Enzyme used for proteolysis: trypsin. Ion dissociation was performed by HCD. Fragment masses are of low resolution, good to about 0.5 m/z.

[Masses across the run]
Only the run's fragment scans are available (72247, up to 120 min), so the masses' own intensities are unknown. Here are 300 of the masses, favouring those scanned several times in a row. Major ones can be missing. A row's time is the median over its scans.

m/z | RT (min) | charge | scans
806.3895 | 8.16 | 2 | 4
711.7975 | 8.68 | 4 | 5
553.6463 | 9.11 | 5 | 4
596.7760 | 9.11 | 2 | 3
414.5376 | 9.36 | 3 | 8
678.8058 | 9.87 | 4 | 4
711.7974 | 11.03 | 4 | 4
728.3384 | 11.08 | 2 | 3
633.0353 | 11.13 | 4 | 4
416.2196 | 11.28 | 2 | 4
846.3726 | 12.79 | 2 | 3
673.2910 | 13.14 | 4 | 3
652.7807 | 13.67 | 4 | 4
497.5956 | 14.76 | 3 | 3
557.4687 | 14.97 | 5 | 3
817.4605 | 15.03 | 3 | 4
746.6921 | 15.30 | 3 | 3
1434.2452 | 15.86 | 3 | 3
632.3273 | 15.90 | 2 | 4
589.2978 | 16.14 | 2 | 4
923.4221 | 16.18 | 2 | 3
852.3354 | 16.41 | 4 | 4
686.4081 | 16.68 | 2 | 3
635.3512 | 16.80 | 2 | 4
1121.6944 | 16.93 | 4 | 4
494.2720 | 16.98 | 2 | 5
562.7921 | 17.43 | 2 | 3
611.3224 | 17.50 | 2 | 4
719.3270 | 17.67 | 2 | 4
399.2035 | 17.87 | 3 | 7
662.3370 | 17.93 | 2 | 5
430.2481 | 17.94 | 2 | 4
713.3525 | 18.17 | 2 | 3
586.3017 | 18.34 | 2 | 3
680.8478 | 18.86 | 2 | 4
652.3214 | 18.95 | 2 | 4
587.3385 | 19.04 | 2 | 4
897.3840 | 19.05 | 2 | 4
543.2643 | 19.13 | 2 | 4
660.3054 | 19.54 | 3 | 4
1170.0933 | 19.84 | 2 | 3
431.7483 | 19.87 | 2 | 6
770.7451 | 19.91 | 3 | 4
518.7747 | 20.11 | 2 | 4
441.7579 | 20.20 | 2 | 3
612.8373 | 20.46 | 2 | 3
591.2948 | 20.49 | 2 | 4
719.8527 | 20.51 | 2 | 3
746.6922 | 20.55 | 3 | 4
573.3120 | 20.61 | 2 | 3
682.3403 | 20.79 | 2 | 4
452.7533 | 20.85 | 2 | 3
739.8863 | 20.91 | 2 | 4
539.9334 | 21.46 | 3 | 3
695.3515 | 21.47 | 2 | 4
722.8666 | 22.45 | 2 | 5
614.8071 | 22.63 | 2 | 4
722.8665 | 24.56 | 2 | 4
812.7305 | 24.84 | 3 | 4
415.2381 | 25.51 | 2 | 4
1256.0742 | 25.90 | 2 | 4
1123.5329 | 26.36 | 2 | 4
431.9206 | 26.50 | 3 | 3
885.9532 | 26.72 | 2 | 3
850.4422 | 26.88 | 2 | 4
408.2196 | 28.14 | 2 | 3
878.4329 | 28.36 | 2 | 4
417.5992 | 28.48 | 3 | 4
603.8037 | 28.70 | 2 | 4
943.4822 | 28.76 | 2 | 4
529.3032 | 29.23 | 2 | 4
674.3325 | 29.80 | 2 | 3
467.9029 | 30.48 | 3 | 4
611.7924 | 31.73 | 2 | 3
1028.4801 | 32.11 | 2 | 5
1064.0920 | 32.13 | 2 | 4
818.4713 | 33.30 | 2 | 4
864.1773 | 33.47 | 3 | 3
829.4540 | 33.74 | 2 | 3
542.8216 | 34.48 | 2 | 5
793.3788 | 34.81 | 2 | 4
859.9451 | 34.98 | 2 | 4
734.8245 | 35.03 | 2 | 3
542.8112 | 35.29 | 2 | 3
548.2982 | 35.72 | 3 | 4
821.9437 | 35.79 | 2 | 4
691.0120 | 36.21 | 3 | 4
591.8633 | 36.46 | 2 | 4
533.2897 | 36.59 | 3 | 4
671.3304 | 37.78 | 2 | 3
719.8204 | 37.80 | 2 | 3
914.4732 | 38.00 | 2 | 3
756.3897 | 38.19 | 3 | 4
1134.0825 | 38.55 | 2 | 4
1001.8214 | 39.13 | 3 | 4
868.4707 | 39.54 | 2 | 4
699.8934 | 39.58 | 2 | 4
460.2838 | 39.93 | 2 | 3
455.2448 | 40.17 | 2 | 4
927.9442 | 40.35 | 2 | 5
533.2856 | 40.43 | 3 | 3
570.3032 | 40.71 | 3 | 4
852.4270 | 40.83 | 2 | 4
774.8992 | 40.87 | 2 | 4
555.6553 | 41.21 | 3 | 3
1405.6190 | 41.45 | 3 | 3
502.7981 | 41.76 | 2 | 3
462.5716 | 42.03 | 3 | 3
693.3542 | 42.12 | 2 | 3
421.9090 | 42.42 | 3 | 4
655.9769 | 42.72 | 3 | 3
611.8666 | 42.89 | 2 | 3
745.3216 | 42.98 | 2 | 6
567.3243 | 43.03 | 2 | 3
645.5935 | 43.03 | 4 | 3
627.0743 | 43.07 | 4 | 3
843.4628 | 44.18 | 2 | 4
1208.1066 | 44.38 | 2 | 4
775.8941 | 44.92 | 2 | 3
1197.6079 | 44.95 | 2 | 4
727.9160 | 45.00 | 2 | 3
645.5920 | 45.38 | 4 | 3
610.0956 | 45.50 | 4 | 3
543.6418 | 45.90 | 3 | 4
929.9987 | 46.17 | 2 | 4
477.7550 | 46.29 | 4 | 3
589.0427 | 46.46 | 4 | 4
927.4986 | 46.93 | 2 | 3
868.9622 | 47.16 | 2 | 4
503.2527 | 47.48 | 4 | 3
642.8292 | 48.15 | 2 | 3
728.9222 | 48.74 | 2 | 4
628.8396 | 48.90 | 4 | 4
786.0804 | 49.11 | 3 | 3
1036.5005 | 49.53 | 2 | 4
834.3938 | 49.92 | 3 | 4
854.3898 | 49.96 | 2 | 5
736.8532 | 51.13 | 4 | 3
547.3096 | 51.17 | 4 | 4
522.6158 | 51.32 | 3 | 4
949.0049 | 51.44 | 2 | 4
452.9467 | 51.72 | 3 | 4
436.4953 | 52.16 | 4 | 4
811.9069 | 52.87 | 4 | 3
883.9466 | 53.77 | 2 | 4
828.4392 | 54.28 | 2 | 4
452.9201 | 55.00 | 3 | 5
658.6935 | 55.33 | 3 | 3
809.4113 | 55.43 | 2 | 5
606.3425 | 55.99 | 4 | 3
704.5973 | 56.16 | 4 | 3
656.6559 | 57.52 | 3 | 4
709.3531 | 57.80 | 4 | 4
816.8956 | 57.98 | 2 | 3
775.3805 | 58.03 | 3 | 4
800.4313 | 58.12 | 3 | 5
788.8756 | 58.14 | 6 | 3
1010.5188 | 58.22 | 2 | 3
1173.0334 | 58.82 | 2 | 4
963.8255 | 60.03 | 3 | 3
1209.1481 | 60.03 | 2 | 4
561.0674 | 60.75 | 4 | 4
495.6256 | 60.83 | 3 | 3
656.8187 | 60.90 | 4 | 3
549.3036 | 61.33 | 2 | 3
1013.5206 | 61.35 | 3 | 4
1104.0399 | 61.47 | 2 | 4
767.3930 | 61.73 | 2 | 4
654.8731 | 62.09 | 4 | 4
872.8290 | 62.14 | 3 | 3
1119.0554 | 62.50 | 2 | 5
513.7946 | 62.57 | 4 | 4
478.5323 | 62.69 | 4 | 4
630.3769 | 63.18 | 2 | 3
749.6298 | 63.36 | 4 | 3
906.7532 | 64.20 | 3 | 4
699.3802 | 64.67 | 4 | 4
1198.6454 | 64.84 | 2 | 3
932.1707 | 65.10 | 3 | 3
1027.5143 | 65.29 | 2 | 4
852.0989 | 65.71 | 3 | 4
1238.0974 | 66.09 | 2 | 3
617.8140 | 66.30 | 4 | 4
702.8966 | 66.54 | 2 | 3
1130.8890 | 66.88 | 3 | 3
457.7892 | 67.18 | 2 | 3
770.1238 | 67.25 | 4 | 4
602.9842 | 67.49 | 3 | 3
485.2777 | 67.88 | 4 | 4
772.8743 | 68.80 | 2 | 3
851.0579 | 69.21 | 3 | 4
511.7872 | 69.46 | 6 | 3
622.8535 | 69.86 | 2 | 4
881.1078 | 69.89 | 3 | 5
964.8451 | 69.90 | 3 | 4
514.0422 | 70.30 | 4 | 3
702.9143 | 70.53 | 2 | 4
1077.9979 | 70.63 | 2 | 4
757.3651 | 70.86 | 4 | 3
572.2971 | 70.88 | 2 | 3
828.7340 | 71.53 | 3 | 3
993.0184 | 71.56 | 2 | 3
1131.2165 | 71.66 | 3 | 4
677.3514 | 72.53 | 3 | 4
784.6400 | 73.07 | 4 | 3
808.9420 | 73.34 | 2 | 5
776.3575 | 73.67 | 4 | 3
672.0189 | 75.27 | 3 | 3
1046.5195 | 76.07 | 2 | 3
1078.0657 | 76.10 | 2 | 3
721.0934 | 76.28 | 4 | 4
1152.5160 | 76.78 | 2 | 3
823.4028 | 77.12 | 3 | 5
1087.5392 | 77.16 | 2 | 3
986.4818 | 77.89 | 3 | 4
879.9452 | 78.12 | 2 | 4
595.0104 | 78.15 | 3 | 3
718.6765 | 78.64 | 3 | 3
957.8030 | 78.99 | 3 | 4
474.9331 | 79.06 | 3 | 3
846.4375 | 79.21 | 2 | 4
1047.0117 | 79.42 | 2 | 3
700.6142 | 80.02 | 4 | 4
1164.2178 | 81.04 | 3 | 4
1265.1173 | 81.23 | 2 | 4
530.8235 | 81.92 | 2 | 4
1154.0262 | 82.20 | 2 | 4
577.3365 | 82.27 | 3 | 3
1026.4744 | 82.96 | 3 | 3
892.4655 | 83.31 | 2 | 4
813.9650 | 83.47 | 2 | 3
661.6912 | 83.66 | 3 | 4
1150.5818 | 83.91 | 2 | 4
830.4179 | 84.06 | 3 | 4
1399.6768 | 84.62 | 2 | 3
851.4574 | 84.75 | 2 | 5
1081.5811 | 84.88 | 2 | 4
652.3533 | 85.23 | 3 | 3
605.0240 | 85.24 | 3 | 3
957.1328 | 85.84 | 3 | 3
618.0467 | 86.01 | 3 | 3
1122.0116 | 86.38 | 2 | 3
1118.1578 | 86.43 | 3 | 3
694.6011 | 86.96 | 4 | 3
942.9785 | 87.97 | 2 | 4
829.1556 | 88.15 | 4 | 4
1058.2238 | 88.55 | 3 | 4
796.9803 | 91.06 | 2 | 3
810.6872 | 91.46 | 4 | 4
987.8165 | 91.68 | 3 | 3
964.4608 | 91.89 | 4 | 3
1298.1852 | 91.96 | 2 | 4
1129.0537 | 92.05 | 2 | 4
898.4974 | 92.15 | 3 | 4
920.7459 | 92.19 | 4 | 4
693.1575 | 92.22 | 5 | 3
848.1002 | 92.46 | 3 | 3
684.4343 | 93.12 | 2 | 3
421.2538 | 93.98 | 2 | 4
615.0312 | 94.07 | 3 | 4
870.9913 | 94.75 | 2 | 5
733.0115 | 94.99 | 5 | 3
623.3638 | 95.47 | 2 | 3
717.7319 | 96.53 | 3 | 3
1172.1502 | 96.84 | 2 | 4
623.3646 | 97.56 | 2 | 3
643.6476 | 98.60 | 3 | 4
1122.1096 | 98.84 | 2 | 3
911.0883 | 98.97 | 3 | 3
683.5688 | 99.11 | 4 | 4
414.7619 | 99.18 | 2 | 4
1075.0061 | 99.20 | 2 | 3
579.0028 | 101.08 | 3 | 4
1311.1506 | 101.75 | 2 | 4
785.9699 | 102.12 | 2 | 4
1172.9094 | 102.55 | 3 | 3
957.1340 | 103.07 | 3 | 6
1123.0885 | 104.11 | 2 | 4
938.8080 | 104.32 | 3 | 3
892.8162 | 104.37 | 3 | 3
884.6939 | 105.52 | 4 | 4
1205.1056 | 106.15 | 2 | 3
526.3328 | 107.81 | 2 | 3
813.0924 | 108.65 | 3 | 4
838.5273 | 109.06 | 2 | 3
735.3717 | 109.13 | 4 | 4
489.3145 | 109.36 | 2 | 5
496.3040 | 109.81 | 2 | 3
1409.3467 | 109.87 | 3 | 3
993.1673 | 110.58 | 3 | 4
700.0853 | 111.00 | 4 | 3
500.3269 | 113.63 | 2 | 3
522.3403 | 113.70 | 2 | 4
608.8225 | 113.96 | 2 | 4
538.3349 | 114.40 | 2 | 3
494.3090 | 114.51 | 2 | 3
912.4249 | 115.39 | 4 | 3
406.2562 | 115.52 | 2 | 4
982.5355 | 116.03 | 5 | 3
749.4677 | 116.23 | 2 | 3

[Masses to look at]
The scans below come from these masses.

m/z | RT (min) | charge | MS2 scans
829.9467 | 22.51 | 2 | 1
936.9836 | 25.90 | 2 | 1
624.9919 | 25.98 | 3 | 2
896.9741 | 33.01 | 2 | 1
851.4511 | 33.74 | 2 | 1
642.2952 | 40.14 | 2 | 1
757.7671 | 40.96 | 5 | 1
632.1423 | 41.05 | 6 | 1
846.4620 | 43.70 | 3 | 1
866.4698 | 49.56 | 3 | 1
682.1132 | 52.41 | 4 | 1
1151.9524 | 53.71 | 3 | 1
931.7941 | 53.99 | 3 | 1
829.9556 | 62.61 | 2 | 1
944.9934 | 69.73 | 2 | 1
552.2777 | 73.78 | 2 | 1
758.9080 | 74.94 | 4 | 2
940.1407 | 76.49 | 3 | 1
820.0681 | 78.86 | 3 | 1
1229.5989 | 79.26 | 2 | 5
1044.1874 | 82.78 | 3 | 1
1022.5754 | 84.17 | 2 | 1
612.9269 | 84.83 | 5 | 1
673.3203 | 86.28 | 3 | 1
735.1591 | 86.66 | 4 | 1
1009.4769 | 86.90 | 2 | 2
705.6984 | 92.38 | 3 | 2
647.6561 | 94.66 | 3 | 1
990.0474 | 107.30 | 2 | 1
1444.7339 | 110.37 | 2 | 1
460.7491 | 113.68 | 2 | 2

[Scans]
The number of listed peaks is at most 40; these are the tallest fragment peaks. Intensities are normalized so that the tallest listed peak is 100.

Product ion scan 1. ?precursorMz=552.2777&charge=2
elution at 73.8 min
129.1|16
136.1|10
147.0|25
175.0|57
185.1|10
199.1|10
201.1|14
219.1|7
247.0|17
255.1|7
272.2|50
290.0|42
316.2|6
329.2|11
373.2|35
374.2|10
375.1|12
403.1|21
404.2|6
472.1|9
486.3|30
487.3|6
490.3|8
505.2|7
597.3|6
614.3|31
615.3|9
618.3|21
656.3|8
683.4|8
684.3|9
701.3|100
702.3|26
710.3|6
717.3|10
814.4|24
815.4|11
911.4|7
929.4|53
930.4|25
Marked peaks: 272.2 is y2 +PR, 373.2 is y3 +T, 486.3 is y4 +L, 614.3 is y5 +Q, 701.3 is y6 +S, 814.4 is y7 +L, 929.4 is y8 +D, 290.0 is b2 +(+43.01)-MD, 403.1 is b3 +L, 490.3 is b4 +S, 618.3 is b5 +Q, 255.1 is y2-NH3, 597.3 is y5-NH3, 683.4 is y6-H2O, 684.3 is y6-NH3, 472.1 is b4-H2O, 147.0 is a1, 375.1 is a3, 175.0 is b1 or y1, 374.2 is y3 13C, 404.2 is b3 13C, 487.3 is y4 13C, 615.3 is y5 13C, 702.3 is y6 13C, 815.4 is y7 13C, 930.4 is y8 13C
Best hit: (+43.01)-MDLSQLTPR
Confidence: highly likely, 90%

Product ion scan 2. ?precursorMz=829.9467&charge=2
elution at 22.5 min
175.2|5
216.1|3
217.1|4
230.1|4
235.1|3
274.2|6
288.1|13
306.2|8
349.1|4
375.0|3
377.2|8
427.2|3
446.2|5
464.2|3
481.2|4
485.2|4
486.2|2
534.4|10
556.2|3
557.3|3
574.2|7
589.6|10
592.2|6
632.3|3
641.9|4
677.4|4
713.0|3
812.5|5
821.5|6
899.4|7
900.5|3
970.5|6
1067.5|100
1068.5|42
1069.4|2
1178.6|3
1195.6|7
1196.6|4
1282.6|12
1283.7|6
Marked peaks: 175.2 is y1 +R, 274.2 is y2 +V, 632.3 is y5 +TKE, 899.4 is y8 +APV, 970.5 is y9 +A, 1067.5 is y10 +P, 534.4 is y10++, 1195.6 is y11 +Q, 1282.6 is y12 +S, 641.9 is y12++, 677.4 is y13++ +A, 713.0 is y14++ +A, 235.1 is b2 +FS, 306.2 is b3 +A, 377.2 is b4 +A, 464.2 is b5 +S, 592.2 is b6 +Q, 1178.6 is y11-NH3, 589.6 is y11-H2O++, 217.1 is b2-H2O, 288.1 is b3-H2O, 446.2 is b5-H2O, 574.2 is b6-H2O, 349.1 is a4, 1068.5 is y10 13C, 1196.6 is y11 13C, 1283.7 is y12 13C
Best hit: FSAASQPAAPVTKEVR
Confidence: almost certain, 99%

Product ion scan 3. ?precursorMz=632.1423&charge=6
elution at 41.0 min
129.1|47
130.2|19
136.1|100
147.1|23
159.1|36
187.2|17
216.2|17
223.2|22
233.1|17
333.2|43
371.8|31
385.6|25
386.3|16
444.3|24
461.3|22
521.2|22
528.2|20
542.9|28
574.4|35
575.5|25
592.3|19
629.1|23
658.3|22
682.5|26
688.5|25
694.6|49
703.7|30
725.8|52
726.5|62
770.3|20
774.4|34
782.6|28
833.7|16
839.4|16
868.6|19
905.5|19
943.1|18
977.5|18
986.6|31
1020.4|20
Marked peaks: 147.1 is y1 +K, 333.2 is y2 +W, 461.3 is y3 +Q, 574.4 is y4 +I, 774.4 is y6 +SI, 905.5 is y7 +M, 1020.4 is y8 +D, 682.5 is y12++, 782.6 is y14++ +IS, 770.3 is b7, 385.6 is b7++, 542.9 is b10++ +VTN, 592.3 is b11++ +V, 943.1 is b17++, 986.6 is b18++ +S, 658.3 is b18+++, 703.7 is b19+++ +H, 129.1 is y1-H2O, 444.3 is y3-NH3, 233.1 is b2-H2O, 528.2 is b5-H2O, 977.5 is b18-H2O++, 223.2 is a2, 839.4 is y22+++ or y15++, 136.1 is Y immonium, 159.1 is W immonium
Best hit: YSAHSSHVTNVSFTHNDSHLISTGGKDMSIIQWK via the M+3 peak
Confidence: more likely than not, 80%
Lower-ranked matches: YSAHSSHVTNVSFTHN(+0.98)DSHLISTGGKDMSIIQWK via the M+2 peak - less likely, 10%
A deamidated peptide is hard to tell from a heavier isotope of the unmodified one.

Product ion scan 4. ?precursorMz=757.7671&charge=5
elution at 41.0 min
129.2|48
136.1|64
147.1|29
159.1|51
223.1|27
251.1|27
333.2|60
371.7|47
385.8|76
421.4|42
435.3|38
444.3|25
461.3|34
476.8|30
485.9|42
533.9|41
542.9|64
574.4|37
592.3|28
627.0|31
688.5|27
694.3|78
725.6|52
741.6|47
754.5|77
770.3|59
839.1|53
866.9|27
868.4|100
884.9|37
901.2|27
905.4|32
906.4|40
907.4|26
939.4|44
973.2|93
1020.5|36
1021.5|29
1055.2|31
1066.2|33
Marked peaks: 147.1 is y1 +K, 333.2 is y2 +W, 461.3 is y3 +Q, 574.4 is y4 +I, 905.4 is y7 +MSI, 1020.5 is y8 +D, 868.4 is y23+++, 901.2 is y24+++ +V, 939.4 is y25+++ +N, 973.2 is y26+++ +T, 251.1 is b2 +YS, 770.3 is b7, 385.8 is b7++, 435.3 is b8++ +V, 485.9 is b9++ +T, 542.9 is b10++ +N, 592.3 is b11++ +V, 1055.2 is b19++, 741.6 is b20+++ +L, 129.2 is y1-H2O, 444.3 is y3-NH3, 476.8 is b9-H2O++, 223.1 is a2, 839.1 is y15++ or y22+++, 754.5 is parent-H2O^5, 136.1 is Y immonium, 159.1 is W immonium, 1021.5 is y8 13C
Best hit: YSAHSSHVTNVSFTHNDSHLISTGGKDMSIIQWK
Confidence: almost certain, 99%

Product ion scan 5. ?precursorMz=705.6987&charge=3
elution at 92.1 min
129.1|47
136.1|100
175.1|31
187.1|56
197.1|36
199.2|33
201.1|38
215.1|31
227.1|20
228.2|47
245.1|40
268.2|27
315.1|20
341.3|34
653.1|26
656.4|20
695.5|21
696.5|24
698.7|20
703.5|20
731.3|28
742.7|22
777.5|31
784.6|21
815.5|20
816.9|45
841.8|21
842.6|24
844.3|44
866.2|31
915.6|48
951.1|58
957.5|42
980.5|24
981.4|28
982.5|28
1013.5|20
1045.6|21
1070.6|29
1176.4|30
Marked peaks: 815.5 is y7, 1045.6 is y9 +ET, 1176.4 is y10 +M, 777.5 is y13++ +YTI, 915.6 is y15++ +FE, 951.1 is y16++ +A, 215.1 is b2 +LT, 1070.6 is b9, 129.1 is y1-H2O, 197.1 is b2-H2O, 268.2 is b3-H2O, 187.1 is a2, 841.8 is y14++ or b14++, 136.1 is Y immonium
Best hit: LTAFEYTIMETLIRNN(+0.98)GK
Confidence: more likely than not, 65%
Lower-ranked matches: LTAFEYTIMETLIRN(+0.98)NGK - less likely, 20%
These differ only in where the modification sits.

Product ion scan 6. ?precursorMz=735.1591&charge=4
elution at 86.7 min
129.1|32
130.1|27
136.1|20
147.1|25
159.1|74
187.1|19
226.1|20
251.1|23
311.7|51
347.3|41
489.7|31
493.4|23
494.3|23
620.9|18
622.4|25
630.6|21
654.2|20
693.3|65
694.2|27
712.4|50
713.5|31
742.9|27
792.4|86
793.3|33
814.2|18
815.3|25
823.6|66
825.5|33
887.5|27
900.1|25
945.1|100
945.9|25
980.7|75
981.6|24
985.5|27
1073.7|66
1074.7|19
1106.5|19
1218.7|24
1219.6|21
Marked peaks: 147.1 is y1 +K, 187.1 is y3++ +LL, 712.4 is y6 +PEL, 825.5 is y7 +L, 823.6 is y15++, 945.1 is y17++ +GW, 630.6 is y17+++, 980.7 is y18++ +A, 654.2 is y18+++, 1073.7 is y19++ +W, 622.4 is b5, 311.7 is b5++, 693.3 is b6 +A, 347.3 is b6++, 792.4 is b7 +V, 489.7 is b8++ +W, 1106.5 is b10 +AG, 887.5 is b16++, 742.9 is b20+++, 129.1 is y1-H2O, 159.1 is W immonium, 694.2 is b6 13C, 793.3 is b7 13C
Best hit: (+27.99)-RIPVQAVWAGWGHASENPKLPELLLK
Confidence: more likely than not, 70%

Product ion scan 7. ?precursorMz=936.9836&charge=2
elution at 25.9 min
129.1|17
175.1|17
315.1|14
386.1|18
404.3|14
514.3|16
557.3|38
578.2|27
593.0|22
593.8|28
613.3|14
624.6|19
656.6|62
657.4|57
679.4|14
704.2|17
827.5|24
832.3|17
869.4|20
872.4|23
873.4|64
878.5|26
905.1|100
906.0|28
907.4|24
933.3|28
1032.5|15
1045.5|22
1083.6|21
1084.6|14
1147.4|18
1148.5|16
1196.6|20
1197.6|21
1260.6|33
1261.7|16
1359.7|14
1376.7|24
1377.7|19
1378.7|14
Marked peaks: 175.1 is y1 +R, 557.3 is y5, 704.2 is y6 +M(+15.99), 832.3 is y7 +K, 933.3 is y8 +T, 1032.5 is y9 +V, 1147.4 is y10 +D, 1260.6 is y11 +I, 1359.7 is y12 +V, 315.1 is b3 +LSN, 386.1 is b4 +A, 514.3 is b5 +Q, 613.3 is b6 +V, 1148.5 is y10 13C, 1261.7 is y11 13C
Best hit: LSNAQVIDVTKM(+15.99)PNNGR
Confidence: almost certain, 99%

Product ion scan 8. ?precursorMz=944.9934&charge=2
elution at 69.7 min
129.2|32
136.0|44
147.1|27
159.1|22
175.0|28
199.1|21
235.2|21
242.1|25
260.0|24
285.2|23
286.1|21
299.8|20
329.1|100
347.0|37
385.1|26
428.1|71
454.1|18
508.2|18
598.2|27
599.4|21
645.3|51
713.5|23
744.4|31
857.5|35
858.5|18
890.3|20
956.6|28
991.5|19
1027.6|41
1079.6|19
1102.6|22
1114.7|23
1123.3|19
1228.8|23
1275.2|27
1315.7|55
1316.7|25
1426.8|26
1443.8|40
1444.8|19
Marked peaks: 147.1 is y1 +K, 508.2 is y4 +FTL, 645.3 is y5 +H, 744.4 is y6 +V, 857.5 is y7 +L, 956.6 is y8 +V, 1027.6 is y9 +A, 1114.7 is y10 +S, 1228.8 is y11 +N, 1315.7 is y12 +S, 1443.8 is y13 +Q, 260.0 is b2 +(+43.01)-SE, 347.0 is b3 +S, 129.2 is y1-H2O, 1426.8 is y13-NH3, 713.5 is y13-H2O++, 242.1 is b2-H2O, 329.1 is b3-H2O, 428.1 is b4-H2O, 858.5 is y7 13C, 1316.7 is y12 13C, 1444.8 is y13 13C
Best hit: (+43.01)-SESVQSNSAVLVHFTLK
Confidence: more likely than not, 80%

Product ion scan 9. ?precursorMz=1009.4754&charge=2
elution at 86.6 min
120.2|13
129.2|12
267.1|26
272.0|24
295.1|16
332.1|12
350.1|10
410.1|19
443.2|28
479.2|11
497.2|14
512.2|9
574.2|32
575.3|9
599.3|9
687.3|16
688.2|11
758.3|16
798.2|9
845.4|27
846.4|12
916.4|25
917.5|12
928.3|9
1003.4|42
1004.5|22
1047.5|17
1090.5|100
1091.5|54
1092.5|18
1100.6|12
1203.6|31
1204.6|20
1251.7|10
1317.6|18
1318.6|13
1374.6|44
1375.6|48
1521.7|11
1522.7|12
Marked peaks: 272.0 is y2 +PR, 443.2 is y4 +GN, 574.2 is y5 +M, 687.3 is y6 +I, 758.3 is y7 +A, 845.4 is y8 +S, 916.4 is y9 +A, 1003.4 is y10 +S, 1090.5 is y11 +S, 1203.6 is y12 +L, 1317.6 is y13 +N, 1374.6 is y14 +G, 1521.7 is y15 +F, 295.1 is b2 +FF, 410.1 is b3 +D, 497.2 is b4 +S, 928.3 is b8, 479.2 is b4-H2O, 798.2 is b7-NH3, 267.1 is a2, 575.3 is y5 13C, 846.4 is y8 13C, 917.5 is y9 13C, 1004.5 is y10 13C, 1091.5 is y11 13C, 1204.6 is y12 13C, 1318.6 is y13 13C, 1375.6 is y14 13C, 1522.7 is y15 13C
Best hit: FFDSFGNLSSASAIMGNPR
Confidence: almost certain, 99%

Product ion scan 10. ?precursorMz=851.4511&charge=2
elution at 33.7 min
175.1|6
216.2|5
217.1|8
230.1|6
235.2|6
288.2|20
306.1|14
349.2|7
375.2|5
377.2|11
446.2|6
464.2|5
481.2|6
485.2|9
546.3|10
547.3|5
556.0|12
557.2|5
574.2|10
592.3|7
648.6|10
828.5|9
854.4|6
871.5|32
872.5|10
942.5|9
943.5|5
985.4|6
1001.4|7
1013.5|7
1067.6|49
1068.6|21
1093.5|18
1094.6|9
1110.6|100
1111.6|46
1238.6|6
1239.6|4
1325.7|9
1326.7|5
Compared with scan 2, this peptide measures about 43.01 Da heavier. The peaks in common include that scan's b2, b3, b4, b5, b6 and y1. Moved by the same mass, divided by the ion's charge: scan 2's y8 to 942.5, y9 to 1013.5, y10 to 1110.6, y10++ to 556.0, y11 to 1238.6.
Marked peaks: 175.1 is y1 +R, 871.5 is y7, 942.5 is y8 +A, 1013.5 is y9 +A, 1110.6 is y10 +P, 556.0 is y10++, 1238.6 is y11 +Q, 1325.7 is y12 +S, 235.2 is b2 +FS, 306.1 is b3 +A, 377.2 is b4 +A, 464.2 is b5 +S, 592.3 is b6 +Q, 854.4 is y7-NH3, 1093.5 is y10-NH3, 217.1 is b2-H2O, 288.2 is b3-H2O, 446.2 is b5-H2O, 349.2 is a4, 574.2 is b6-H2O or y4, 872.5 is y7 13C, 943.5 is y8 13C, 1094.6 is y10-NH3 13C, 1111.6 is y10 13C, 1239.6 is y11 13C, 1326.7 is y12 13C
Best hit: FSAASQPAAPVTK(+43.01)EVR
Confidence: more likely than not, 65%

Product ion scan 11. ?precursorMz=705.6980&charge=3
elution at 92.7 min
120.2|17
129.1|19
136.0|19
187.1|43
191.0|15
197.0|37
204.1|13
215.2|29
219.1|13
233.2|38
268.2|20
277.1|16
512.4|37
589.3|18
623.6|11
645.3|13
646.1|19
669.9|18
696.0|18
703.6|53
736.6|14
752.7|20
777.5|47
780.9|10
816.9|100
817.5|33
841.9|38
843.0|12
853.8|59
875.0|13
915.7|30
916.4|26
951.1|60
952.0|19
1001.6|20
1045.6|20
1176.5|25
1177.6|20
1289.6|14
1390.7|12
Marked peaks: 204.1 is y2 +GK, 589.3 is y5 +RNN(+0.98), 916.4 is y8 +TLI, 1045.6 is y9 +E, 1176.5 is y10 +M, 1289.6 is y11 +I, 645.3 is y11++, 1390.7 is y12 +T, 696.0 is y12++, 777.5 is y13++ +Y, 915.7 is y15++ +FE, 951.1 is y16++ +A, 1001.6 is y17++ +T, 215.2 is b2 +LT, 129.1 is y1-H2O, 197.0 is b2-H2O, 268.2 is b3-H2O, 187.1 is a2, 841.9 is y14++ or b14++, 120.2 is F immonium, 136.0 is Y immonium, 1177.6 is y10 13C
Best hit: LTAFEYTIMETLIRNN(+0.98)GK
Confidence: more likely than not, 80%
Lower-ranked matches: LTAFEYTIMETLIRN(+0.98)NGK - less likely, 10%
These differ only in where the modification sits.

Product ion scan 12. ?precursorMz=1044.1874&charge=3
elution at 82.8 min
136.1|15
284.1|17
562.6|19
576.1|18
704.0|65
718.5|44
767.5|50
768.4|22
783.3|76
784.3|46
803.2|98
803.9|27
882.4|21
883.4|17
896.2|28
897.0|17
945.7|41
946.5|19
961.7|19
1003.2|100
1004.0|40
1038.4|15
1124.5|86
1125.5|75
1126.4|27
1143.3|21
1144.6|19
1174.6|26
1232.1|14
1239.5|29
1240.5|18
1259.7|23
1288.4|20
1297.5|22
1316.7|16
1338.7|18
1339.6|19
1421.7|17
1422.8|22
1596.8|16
Marked peaks: no ion series assigned
Best hit: no confident match

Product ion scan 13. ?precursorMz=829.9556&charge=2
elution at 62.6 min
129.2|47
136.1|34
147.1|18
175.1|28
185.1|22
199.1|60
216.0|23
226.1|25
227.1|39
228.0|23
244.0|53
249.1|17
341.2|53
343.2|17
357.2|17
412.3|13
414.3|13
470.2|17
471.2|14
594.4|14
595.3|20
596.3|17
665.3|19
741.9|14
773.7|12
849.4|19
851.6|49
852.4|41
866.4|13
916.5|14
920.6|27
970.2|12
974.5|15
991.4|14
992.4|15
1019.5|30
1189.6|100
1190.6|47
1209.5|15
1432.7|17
Marked peaks: no ion series assigned
Best hit: no peptide assigned

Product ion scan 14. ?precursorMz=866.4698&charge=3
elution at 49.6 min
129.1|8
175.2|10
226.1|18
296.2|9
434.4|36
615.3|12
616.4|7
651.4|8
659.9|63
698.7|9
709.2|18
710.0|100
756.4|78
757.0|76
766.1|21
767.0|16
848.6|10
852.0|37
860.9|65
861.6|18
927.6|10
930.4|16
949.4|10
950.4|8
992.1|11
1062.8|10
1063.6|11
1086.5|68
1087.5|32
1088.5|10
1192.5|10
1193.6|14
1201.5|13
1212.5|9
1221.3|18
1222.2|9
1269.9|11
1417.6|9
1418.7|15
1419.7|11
Marked peaks: no ion series assigned
Best hit: no confident match

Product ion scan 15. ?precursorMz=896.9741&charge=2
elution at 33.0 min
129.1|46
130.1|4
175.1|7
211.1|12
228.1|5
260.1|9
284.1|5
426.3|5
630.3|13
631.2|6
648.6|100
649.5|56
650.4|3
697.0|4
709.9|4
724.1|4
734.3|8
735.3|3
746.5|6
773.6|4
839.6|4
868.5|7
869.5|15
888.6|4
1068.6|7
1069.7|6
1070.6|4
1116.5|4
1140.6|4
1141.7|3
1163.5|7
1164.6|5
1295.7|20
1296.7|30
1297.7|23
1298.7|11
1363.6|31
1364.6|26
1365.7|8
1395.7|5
Marked peaks: 630.3 is y5, 1363.6 is y12, 746.5 is y13++ +K, 1163.5 is b11, 773.6 is b14++ +PWV, 129.1 is y1-H2O, 284.1 is b3-H2O, 869.5 is a9, 631.2 is y5 13C, 1164.6 is b11 13C, 1364.6 is y12 13C
Best hit: LGMKPGEAIEHPWVTK
Confidence: highly likely, 90%

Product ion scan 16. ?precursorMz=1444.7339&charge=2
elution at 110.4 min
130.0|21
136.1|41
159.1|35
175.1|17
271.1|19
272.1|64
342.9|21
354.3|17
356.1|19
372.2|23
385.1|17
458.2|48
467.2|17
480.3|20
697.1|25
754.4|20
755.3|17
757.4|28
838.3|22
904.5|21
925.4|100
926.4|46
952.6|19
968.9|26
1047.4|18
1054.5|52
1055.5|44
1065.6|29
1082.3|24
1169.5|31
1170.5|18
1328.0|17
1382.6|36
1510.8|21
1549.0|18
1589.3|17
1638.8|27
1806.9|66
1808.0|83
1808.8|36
Marked peaks: 175.1 is y1 +R, 272.1 is y2 +P, 458.2 is y3 +W, 757.4 is y5 +WL, 925.4 is y7 +PA, 1054.5 is y8 +E, 1169.5 is y9 +D, 1510.8 is y12 +ELV, 1638.8 is y14 +GA, 1806.9 is y16 +PA, 904.5 is y16++, 271.1 is b3 +NGV, 372.2 is b4 +T, 1082.3 is b11, 354.3 is b4-H2O, 467.2 is b5-H2O, 754.4 is b8-NH3, 1065.6 is b11-NH3, 159.1 is W immonium, 926.4 is y7 13C, 1055.5 is y8 13C, 1170.5 is y9 13C, 1808.0 is y16 13C
Best hit: NGVTLNDGPTLPAGAELVDEPAWLWPR
Confidence: highly likely, 90%

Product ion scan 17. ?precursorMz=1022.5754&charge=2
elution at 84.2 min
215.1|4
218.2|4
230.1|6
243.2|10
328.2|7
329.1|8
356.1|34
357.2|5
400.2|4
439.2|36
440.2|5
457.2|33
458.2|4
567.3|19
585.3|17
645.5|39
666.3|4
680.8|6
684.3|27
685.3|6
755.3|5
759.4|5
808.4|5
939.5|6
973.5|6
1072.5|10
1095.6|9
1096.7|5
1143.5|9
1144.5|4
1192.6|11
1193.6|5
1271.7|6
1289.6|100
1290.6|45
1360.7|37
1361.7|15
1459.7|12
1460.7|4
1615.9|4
Marked peaks: 218.2 is y2 +AK, 939.5 is y9, 1095.6 is y11 +GV, 1192.6 is y12 +P, 1289.6 is y13 +P, 645.5 is y13++, 1360.7 is y14 +A, 680.8 is y14++, 1459.7 is y15 +V, 243.2 is b2 +(+27.99)-TL, 356.1 is b3 +L, 457.2 is b4 +T, 585.3 is b5 +Q, 684.3 is b6 +V, 755.3 is b7 +A, 1271.7 is y13-H2O, 439.2 is b4-H2O, 567.3 is b5-H2O, 666.3 is b6-H2O, 215.1 is a2, 328.2 is a3, 357.2 is b3 13C, 458.2 is b4 13C, 685.3 is b6 13C, 1096.7 is y11 13C, 1193.6 is y12 13C, 1290.6 is y13 13C, 1361.7 is y14 13C, 1460.7 is y15 13C
Best hit: (+27.99)-TLLTQVAPPGVTAHVVDVAK
Confidence: highly likely, 85%

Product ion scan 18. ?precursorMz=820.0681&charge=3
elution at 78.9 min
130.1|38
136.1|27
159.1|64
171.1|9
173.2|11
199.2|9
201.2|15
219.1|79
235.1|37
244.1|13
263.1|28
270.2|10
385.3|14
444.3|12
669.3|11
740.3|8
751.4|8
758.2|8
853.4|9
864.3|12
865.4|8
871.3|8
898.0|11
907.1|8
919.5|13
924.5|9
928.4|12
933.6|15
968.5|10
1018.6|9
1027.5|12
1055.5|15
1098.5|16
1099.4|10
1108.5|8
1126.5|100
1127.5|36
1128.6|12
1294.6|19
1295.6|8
Marked peaks: 219.1 is y2 +TV, 263.1 is b2 +YV, 853.4 is b7, 968.5 is b8 +D, 1055.5 is b9 +S, 1126.5 is b10 +A, 1294.6 is b12 +PA, 907.1 is b18++, 1108.5 is b10-H2O, 898.0 is b18-H2O++, 933.6 is b19-H2O++, 1018.6 is b21-H2O++, 235.1 is a2, 1027.5 is b21++ or a9, 1098.5 is y22++ or a10, 136.1 is Y immonium, 159.1 is W immonium, 1127.5 is b10 13C, 1295.6 is b12 13C
Best hit: YVLTGRYDSAPATDGSGTALGWTV
Confidence: highly likely, 90%

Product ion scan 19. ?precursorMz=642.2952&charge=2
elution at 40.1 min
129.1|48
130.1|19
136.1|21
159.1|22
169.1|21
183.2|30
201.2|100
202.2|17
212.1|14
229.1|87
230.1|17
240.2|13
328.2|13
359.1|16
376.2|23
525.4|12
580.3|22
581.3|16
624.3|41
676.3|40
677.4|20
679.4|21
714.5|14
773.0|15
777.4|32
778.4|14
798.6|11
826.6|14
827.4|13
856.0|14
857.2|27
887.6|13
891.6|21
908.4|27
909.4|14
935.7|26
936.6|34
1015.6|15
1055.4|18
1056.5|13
Marked peaks: 676.3 is y5, 777.4 is y6 +T, 908.4 is y7 +M, 1055.4 is y8 +F, 229.1 is b2 +NN, 376.2 is b3 +F, 212.1 is b2-NH3, 359.1 is b3-NH3, 201.2 is a2, 677.4 is y5 13C, 778.4 is y6 13C, 909.4 is y7 13C, 1056.5 is y8 13C
Best hit: NNFMTPEQFR
Confidence: highly likely, 90%

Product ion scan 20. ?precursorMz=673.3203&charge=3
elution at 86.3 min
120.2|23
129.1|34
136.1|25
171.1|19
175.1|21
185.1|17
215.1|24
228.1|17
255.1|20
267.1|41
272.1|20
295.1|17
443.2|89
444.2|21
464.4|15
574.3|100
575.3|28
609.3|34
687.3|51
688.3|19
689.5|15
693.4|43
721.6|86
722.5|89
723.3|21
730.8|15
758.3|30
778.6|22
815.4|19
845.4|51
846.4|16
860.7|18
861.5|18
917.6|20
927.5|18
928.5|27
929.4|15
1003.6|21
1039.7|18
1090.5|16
Same neutral mass as scan 9, at another charge and at about the same time. Shared peaks include that scan's y2, y4, y5, y6, y7, y8, y10 and y11.
Marked peaks: 175.1 is y1 +R, 272.1 is y2 +P, 443.2 is y4 +GN, 574.3 is y5 +M, 687.3 is y6 +I, 758.3 is y7 +A, 845.4 is y8 +S, 1003.6 is y10 +SA, 1090.5 is y11 +S, 295.1 is b2 +FF, 815.4 is b7, 928.5 is b8 +L, 722.5 is b14++, 255.1 is y2-NH3, 267.1 is a2, 444.2 is y4 13C, 575.3 is y5 13C, 688.3 is y6 13C, 846.4 is y8 13C, 929.4 is b8 13C
Best hit: FFDSFGNLSSASAIMGNPR
Confidence: almost certain, 99%

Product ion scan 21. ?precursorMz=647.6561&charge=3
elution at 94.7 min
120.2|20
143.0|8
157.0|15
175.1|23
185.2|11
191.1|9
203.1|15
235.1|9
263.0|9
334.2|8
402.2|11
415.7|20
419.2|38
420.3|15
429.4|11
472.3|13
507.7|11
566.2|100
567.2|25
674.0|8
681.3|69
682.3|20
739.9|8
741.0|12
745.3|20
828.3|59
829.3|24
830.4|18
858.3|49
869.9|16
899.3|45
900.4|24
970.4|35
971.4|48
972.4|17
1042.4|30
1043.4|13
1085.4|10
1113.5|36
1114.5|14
Marked peaks: 175.1 is y1 +R, 419.2 is y3 +PF, 566.2 is y4 +F, 681.3 is y5 +D, 828.3 is y6 +F, 899.3 is y7 +A, 970.4 is y8 +A, 741.0 is y13++, 869.9 is y15++ +EE, 203.1 is b2 +SD, 674.0 is b6, 745.3 is b7 +A, 858.3 is b8 +L, 429.4 is b8++, 971.4 is b9 +L, 1042.4 is b10 +A, 1113.5 is b11 +A, 157.0 is y1-H2O, 402.2 is y3-NH3, 120.2 is F immonium, 567.2 is y4 13C, 682.3 is y5 13C, 829.3 is y6 13C, 900.4 is y7 13C, 972.4 is b9 13C, 1043.4 is b10 13C, 1114.5 is b11 13C
Best hit: SDEEGRALLAAFDFPFR
Confidence: almost certain, 99%

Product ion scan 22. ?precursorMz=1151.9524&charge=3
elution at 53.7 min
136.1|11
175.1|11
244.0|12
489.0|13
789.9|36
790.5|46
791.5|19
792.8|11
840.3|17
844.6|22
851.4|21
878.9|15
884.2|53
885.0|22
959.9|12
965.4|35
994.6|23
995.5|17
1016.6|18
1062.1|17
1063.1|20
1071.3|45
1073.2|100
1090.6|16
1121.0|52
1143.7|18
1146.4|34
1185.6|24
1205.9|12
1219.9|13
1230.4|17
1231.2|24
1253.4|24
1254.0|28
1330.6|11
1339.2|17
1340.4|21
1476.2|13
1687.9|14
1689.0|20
Marked peaks: 994.6 is y9, 884.2 is y17++, 1062.1 is y21++, 840.3 is b8, 1090.6 is b10 +HI, 1687.9 is b16, 844.6 is b16++, 1016.6 is b20++, 1073.2 is b21++ +L, 965.4 is b28+++, 1476.2 is b29++ +G, 1185.6 is b11-H2O, 1230.4 is y24-H2O++ or b24++, 1146.4 is parent-H2O+++, 995.5 is y9 13C
Best hit: RTSPQ(+0.98)VLGHILKPGTTESGALSLDPSHIGDLQK
Confidence: more likely than not, 70%

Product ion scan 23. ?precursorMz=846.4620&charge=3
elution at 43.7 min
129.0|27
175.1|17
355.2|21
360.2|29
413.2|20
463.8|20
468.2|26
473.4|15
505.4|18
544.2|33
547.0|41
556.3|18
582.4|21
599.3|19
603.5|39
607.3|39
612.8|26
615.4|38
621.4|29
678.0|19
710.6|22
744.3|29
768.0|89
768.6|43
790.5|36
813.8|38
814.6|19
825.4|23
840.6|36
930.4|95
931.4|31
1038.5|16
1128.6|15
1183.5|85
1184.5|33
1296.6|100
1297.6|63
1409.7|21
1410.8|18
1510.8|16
Marked peaks: 175.1 is y1 +R, 360.2 is y3 +QG, 473.4 is y4 +I, 544.2 is y5 +A, 615.4 is y6 +A, 744.3 is y7 +E, 930.4 is y9 +GE, 1183.5 is y12 +D(-18.01)GV, 1296.6 is y13 +I, 1409.7 is y14 +I, 1510.8 is y15 +T, 355.2 is b3 +RVV, 468.2 is b4 +I, 582.4 is b5 +N, 710.6 is b6 +K, 825.4 is b7 +D, 413.2 is b7++, 463.8 is b8++ +T, 1128.6 is b10 +TT, 621.4 is b11++ +I, 678.0 is b12++ +I, 505.4 is b9-H2O++, 129.0 is a1, 840.6 is parent-H2O+++, 931.4 is y9 13C, 1184.5 is y12 13C, 1297.6 is y13 13C, 1410.8 is y14 13C
Best hit: RVVINKDTTTIID(-18.01)GVGEEAAIQGR
Confidence: highly likely, 85%

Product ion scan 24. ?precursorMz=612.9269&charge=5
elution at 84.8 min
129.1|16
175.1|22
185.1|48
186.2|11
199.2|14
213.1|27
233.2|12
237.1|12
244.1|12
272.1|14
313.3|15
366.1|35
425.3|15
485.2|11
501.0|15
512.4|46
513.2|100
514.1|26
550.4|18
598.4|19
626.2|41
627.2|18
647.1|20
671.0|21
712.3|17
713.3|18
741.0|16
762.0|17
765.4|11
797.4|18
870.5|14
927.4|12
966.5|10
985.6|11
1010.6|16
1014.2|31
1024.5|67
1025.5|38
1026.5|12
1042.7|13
Marked peaks: 175.1 is y1 +R, 425.3 is y3 +LH, 213.1 is y3++, 512.4 is y4 +S, 313.3 is y5++ +L, 712.3 is y6 +S, 870.5 is y8 +SA, 927.4 is y9 +G, 1024.5 is y10 +P, 237.1 is b2 +(+27.99)-HA, 366.1 is b3 +E, 513.2 is b4 +F, 626.2 is b5 +L, 765.4 is y7-H2O, 485.2 is a4, 797.4 is a7, 514.1 is b4 13C, 627.2 is b5 13C, 1025.5 is y10 13C
Best hit: (+27.99)-HAEFLAQDDGVIHLLHVLPGSASLSLHR
Confidence: about even, 40%

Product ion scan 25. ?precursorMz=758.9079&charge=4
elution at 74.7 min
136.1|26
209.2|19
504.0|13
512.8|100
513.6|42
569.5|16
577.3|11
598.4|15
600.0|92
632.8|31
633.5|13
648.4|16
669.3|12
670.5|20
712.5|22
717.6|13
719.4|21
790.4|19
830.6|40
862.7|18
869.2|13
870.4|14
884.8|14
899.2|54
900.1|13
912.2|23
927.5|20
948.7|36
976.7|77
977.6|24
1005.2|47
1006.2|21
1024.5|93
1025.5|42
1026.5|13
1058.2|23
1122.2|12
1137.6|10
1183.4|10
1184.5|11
Marked peaks: 712.5 is y6, 927.5 is y9 +GSA, 1024.5 is y10 +P, 512.8 is y10++, 1137.6 is y11 +L, 569.5 is y11++, 869.2 is y16++, 209.2 is b2 +HA, 598.4 is b5 +EFL, 669.3 is b6 +A, 717.6 is b13++, 830.6 is b15++ +LL, 899.2 is b16++ +H, 600.0 is b16+++, 948.7 is b17++ +V, 632.8 is b17+++, 1005.2 is b18++ +L, 670.5 is b18+++, 870.4 is y8 or b25+++, 1025.5 is y10 13C
Best hit: HAEFLAQDDGVIHLLHVLPGSASLSLHR
Confidence: almost certain, 99%

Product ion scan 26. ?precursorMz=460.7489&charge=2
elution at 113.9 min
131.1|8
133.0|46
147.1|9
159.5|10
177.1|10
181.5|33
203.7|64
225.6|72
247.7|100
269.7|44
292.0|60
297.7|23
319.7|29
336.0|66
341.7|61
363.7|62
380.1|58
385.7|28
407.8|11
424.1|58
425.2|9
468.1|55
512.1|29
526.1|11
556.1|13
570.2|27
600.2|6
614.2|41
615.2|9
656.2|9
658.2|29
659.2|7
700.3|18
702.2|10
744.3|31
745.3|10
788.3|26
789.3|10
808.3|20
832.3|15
Marked peaks: no ion series assigned
Best hit: no peptide assigned

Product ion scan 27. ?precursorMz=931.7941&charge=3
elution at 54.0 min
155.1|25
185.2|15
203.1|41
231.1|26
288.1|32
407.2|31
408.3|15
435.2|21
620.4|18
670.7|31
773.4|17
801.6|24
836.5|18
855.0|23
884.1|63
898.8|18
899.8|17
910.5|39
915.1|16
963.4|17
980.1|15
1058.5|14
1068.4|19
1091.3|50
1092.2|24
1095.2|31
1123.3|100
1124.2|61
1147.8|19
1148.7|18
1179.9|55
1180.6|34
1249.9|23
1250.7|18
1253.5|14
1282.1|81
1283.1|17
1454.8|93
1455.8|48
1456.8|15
Marked peaks: 620.4 is y5, 963.4 is y8 +EVD, 1091.3 is y9 +K, 836.5 is y15++, 1123.3 is y21++, 1179.9 is y22++ +I, 1253.5 is y23++ +F, 855.0 is y24+++ +G, 898.8 is y25+++ +M, 231.1 is b2 +VM, 288.1 is b3 +G, 435.2 is b4 +F, 980.1 is b19++, 203.1 is a2, 1092.2 is y9 13C
Best hit: VMGFIGGTSDRPAPISDKEVDAIM(+15.99)NR via the M+1 peak
Confidence: more likely than not, 65%

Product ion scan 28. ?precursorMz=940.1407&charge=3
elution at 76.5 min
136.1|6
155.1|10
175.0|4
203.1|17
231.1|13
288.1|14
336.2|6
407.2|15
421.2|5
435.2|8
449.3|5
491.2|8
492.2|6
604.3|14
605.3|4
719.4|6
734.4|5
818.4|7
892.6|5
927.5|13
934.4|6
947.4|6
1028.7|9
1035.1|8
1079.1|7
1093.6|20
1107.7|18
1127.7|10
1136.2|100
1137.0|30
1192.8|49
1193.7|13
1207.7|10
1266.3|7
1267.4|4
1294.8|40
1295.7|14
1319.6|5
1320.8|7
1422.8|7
Marked peaks: 175.0 is y1 +R, 604.3 is y5, 719.4 is y6 +D, 818.4 is y7 +V, 1319.6 is y11, 1028.7 is y18++, 1079.1 is y19++ +T, 1107.7 is y20++ +G, 1136.2 is y21++ +G, 1192.8 is y22++ +I, 1266.3 is y23++ +F, 1294.8 is y24++ +G, 231.1 is b2 +VM, 288.1 is b3 +G, 435.2 is b4 +F, 203.1 is a2, 407.2 is a4, 1093.6 is a11, 927.5 is y16++ or b18-H2O++, 934.4 is parent-H2O+++
Best hit: VMGFIGGTSDRPAPISDK(+42.05)EVDAIMNR
Confidence: highly likely, 85%

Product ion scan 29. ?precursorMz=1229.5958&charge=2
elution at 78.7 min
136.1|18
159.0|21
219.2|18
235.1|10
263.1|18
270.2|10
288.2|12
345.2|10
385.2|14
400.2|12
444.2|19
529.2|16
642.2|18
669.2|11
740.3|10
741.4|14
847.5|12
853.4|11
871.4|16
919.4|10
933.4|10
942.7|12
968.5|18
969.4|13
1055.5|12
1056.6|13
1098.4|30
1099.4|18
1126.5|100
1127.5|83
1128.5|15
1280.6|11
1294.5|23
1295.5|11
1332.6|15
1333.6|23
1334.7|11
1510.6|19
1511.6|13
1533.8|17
The same neutral mass as scan 18, at another charge and at about the same time. Shared peaks include that scan's b2, b7, b8, b9, b10, b12 and y2.
Marked peaks: 219.2 is y2 +TV, 1332.6 is y14, 263.1 is b2 +YV, 853.4 is b7, 968.5 is b8 +D, 1055.5 is b9 +S, 1126.5 is b10 +A, 1294.5 is b12 +PA, 1510.6 is b14 +TD, 942.7 is b19++, 444.2 is y4-H2O, 235.1 is a2, 159.0 is W immonium, 969.4 is b8 13C, 1127.5 is b10 13C, 1295.5 is b12 13C, 1511.6 is b14 13C
Best hit: YVLTGRYDSAPATDGSGTALGWTV
Confidence: highly likely, 90%

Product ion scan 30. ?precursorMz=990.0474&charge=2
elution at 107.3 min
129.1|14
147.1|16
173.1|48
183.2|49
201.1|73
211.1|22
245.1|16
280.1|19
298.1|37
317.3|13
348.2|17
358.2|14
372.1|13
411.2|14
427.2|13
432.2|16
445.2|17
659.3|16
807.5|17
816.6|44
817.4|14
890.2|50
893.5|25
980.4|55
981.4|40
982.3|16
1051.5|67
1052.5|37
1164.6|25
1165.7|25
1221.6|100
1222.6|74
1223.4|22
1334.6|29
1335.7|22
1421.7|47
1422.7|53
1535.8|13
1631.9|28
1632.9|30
Marked peaks: 147.1 is y1 +K, 317.3 is y3 +AV, 432.2 is y4 +D, 659.3 is y6 +NL, 893.5 is y8 +SF, 980.4 is y9 +S, 1051.5 is y10 +A, 1164.6 is y11 +L, 1221.6 is y12 +G, 1334.6 is y13 +L, 1421.7 is y14 +S, 1631.9 is y16 +PI, 816.6 is y16++, 890.2 is y17++ +F, 201.1 is b2 +TV, 348.2 is b3 +F, 445.2 is b4 +P, 129.1 is y1-H2O, 807.5 is y16-H2O++, 183.2 is b2-H2O, 427.2 is b4-H2O, 173.1 is a2, 1052.5 is y10 13C, 1222.6 is y12 13C, 1335.7 is y13 13C, 1422.7 is y14 13C, 1632.9 is y16 13C
Best hit: TVFPISLGLASSFNLDAVK
Confidence: almost certain, 99%

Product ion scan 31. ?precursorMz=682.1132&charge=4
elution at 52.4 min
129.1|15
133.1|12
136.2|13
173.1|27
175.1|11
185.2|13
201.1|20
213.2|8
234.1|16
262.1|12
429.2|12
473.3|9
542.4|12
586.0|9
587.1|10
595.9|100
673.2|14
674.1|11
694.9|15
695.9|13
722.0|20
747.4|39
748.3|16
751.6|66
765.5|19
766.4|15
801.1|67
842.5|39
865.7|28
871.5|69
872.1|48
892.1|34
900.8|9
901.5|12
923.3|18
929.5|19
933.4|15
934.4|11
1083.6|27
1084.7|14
Marked peaks: 175.1 is y1 +R, 473.3 is y4 +AVK, 673.2 is y6 +SI, 1083.6 is y10, 586.0 is y11++ +S, 842.5 is y15++, 892.1 is y16++ +V, 871.5 is y24+++, 201.1 is b2 +IS, 751.6 is b21+++, 173.1 is a2, 542.4 is y10++ or b15-H2O+++, 1084.7 is y10 13C
Best hit: ISN(+0.98)GEGVERVFQTHSPVVDSIAVKR
Confidence: about even, 60%
Lower-ranked matches: ISNGEGVER(+0.98)VFQTHSPVVDSIAVKR - less likely, 20%
These differ only in where the modification sits.

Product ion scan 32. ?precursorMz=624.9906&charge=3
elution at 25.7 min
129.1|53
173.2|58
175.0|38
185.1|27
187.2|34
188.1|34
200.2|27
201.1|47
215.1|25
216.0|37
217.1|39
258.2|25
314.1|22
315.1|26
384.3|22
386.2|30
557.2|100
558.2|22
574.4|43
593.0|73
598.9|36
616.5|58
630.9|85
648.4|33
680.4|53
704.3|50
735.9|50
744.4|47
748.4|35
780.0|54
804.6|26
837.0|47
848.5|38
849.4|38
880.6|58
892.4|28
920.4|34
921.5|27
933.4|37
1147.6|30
The same neutral mass as scan 7, in a different charge state and at about the same time. Recurring here: that scan's b3, b4, y1, y5, y6, y8 and y10.
Marked peaks: 175.0 is y1 +R, 557.2 is y5, 704.3 is y6 +M(+15.99), 933.4 is y8 +TK, 1147.6 is y10 +DV, 574.4 is y10++, 630.9 is y11++ +I, 680.4 is y12++ +V, 744.4 is y13++ +Q, 780.0 is y14++ +A, 837.0 is y15++ +N, 880.6 is y16++ +S, 201.1 is b2 +LS, 315.1 is b3 +N, 386.2 is b4 +A, 215.1 is y2-NH3, 558.2 is y5 13C
Best hit: LSNAQVIDVTKM(+15.99)PNNGR
Confidence: almost certain, 99%

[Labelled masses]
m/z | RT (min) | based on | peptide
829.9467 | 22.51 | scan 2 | FSAASQPAAPVTKEVR
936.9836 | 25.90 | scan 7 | LSNAQVIDVTKM(+15.99)PNNGR
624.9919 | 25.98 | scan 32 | LSNAQVIDVTKM(+15.99)PNNGR
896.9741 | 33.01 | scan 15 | LGMKPGEAIEHPWVTK
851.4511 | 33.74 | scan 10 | FSAASQPAAPVTK(+43.01)EVR (uncertain)
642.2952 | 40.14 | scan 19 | NNFMTPEQFR
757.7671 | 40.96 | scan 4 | YSAHSSHVTNVSFTHNDSHLISTGGKDMSIIQWK
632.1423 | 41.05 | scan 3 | YSAHSSHVTNVSFTHNDSHLISTGGKDMSIIQWK via the M+3 peak (uncertain)
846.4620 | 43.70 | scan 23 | RVVINKDTTTIID(-18.01)GVGEEAAIQGR
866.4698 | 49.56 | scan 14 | unknown
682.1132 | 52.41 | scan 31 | ISN(+0.98)GEGVERVFQTHSPVVDSIAVKR (uncertain)
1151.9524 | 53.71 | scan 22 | RTSPQ(+0.98)VLGHILKPGTTESGALSLDPSHIGDLQK (uncertain)
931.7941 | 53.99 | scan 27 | VMGFIGGTSDRPAPISDKEVDAIM(+15.99)NR via the M+1 peak (uncertain)
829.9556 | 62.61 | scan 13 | unknown
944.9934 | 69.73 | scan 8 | (+43.01)-SESVQSNSAVLVHFTLK (uncertain)
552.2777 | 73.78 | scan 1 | (+43.01)-MDLSQLTPR
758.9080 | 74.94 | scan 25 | HAEFLAQDDGVIHLLHVLPGSASLSLHR
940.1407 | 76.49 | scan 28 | VMGFIGGTSDRPAPISDK(+42.05)EVDAIMNR
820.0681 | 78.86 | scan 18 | YVLTGRYDSAPATDGSGTALGWTV
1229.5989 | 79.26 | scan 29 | YVLTGRYDSAPATDGSGTALGWTV
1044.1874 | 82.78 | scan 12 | unknown
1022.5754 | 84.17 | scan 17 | (+27.99)-TLLTQVAPPGVTAHVVDVAK
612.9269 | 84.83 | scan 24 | (+27.99)-HAEFLAQDDGVIHLLHVLPGSASLSLHR (only a guess)
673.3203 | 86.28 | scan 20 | FFDSFGNLSSASAIMGNPR
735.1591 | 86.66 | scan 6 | (+27.99)-RIPVQAVWAGWGHASENPKLPELLLK (uncertain)
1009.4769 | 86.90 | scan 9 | FFDSFGNLSSASAIMGNPR
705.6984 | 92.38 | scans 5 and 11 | LTAFEYTIMETLIRNN(+0.98)GK (site uncertain)
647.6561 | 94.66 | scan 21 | SDEEGRALLAAFDFPFR
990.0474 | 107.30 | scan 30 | TVFPISLGLASSFNLDAVK
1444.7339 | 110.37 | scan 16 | NGVTLNDGPTLPAGAELVDEPAWLWPR
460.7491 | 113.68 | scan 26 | unknown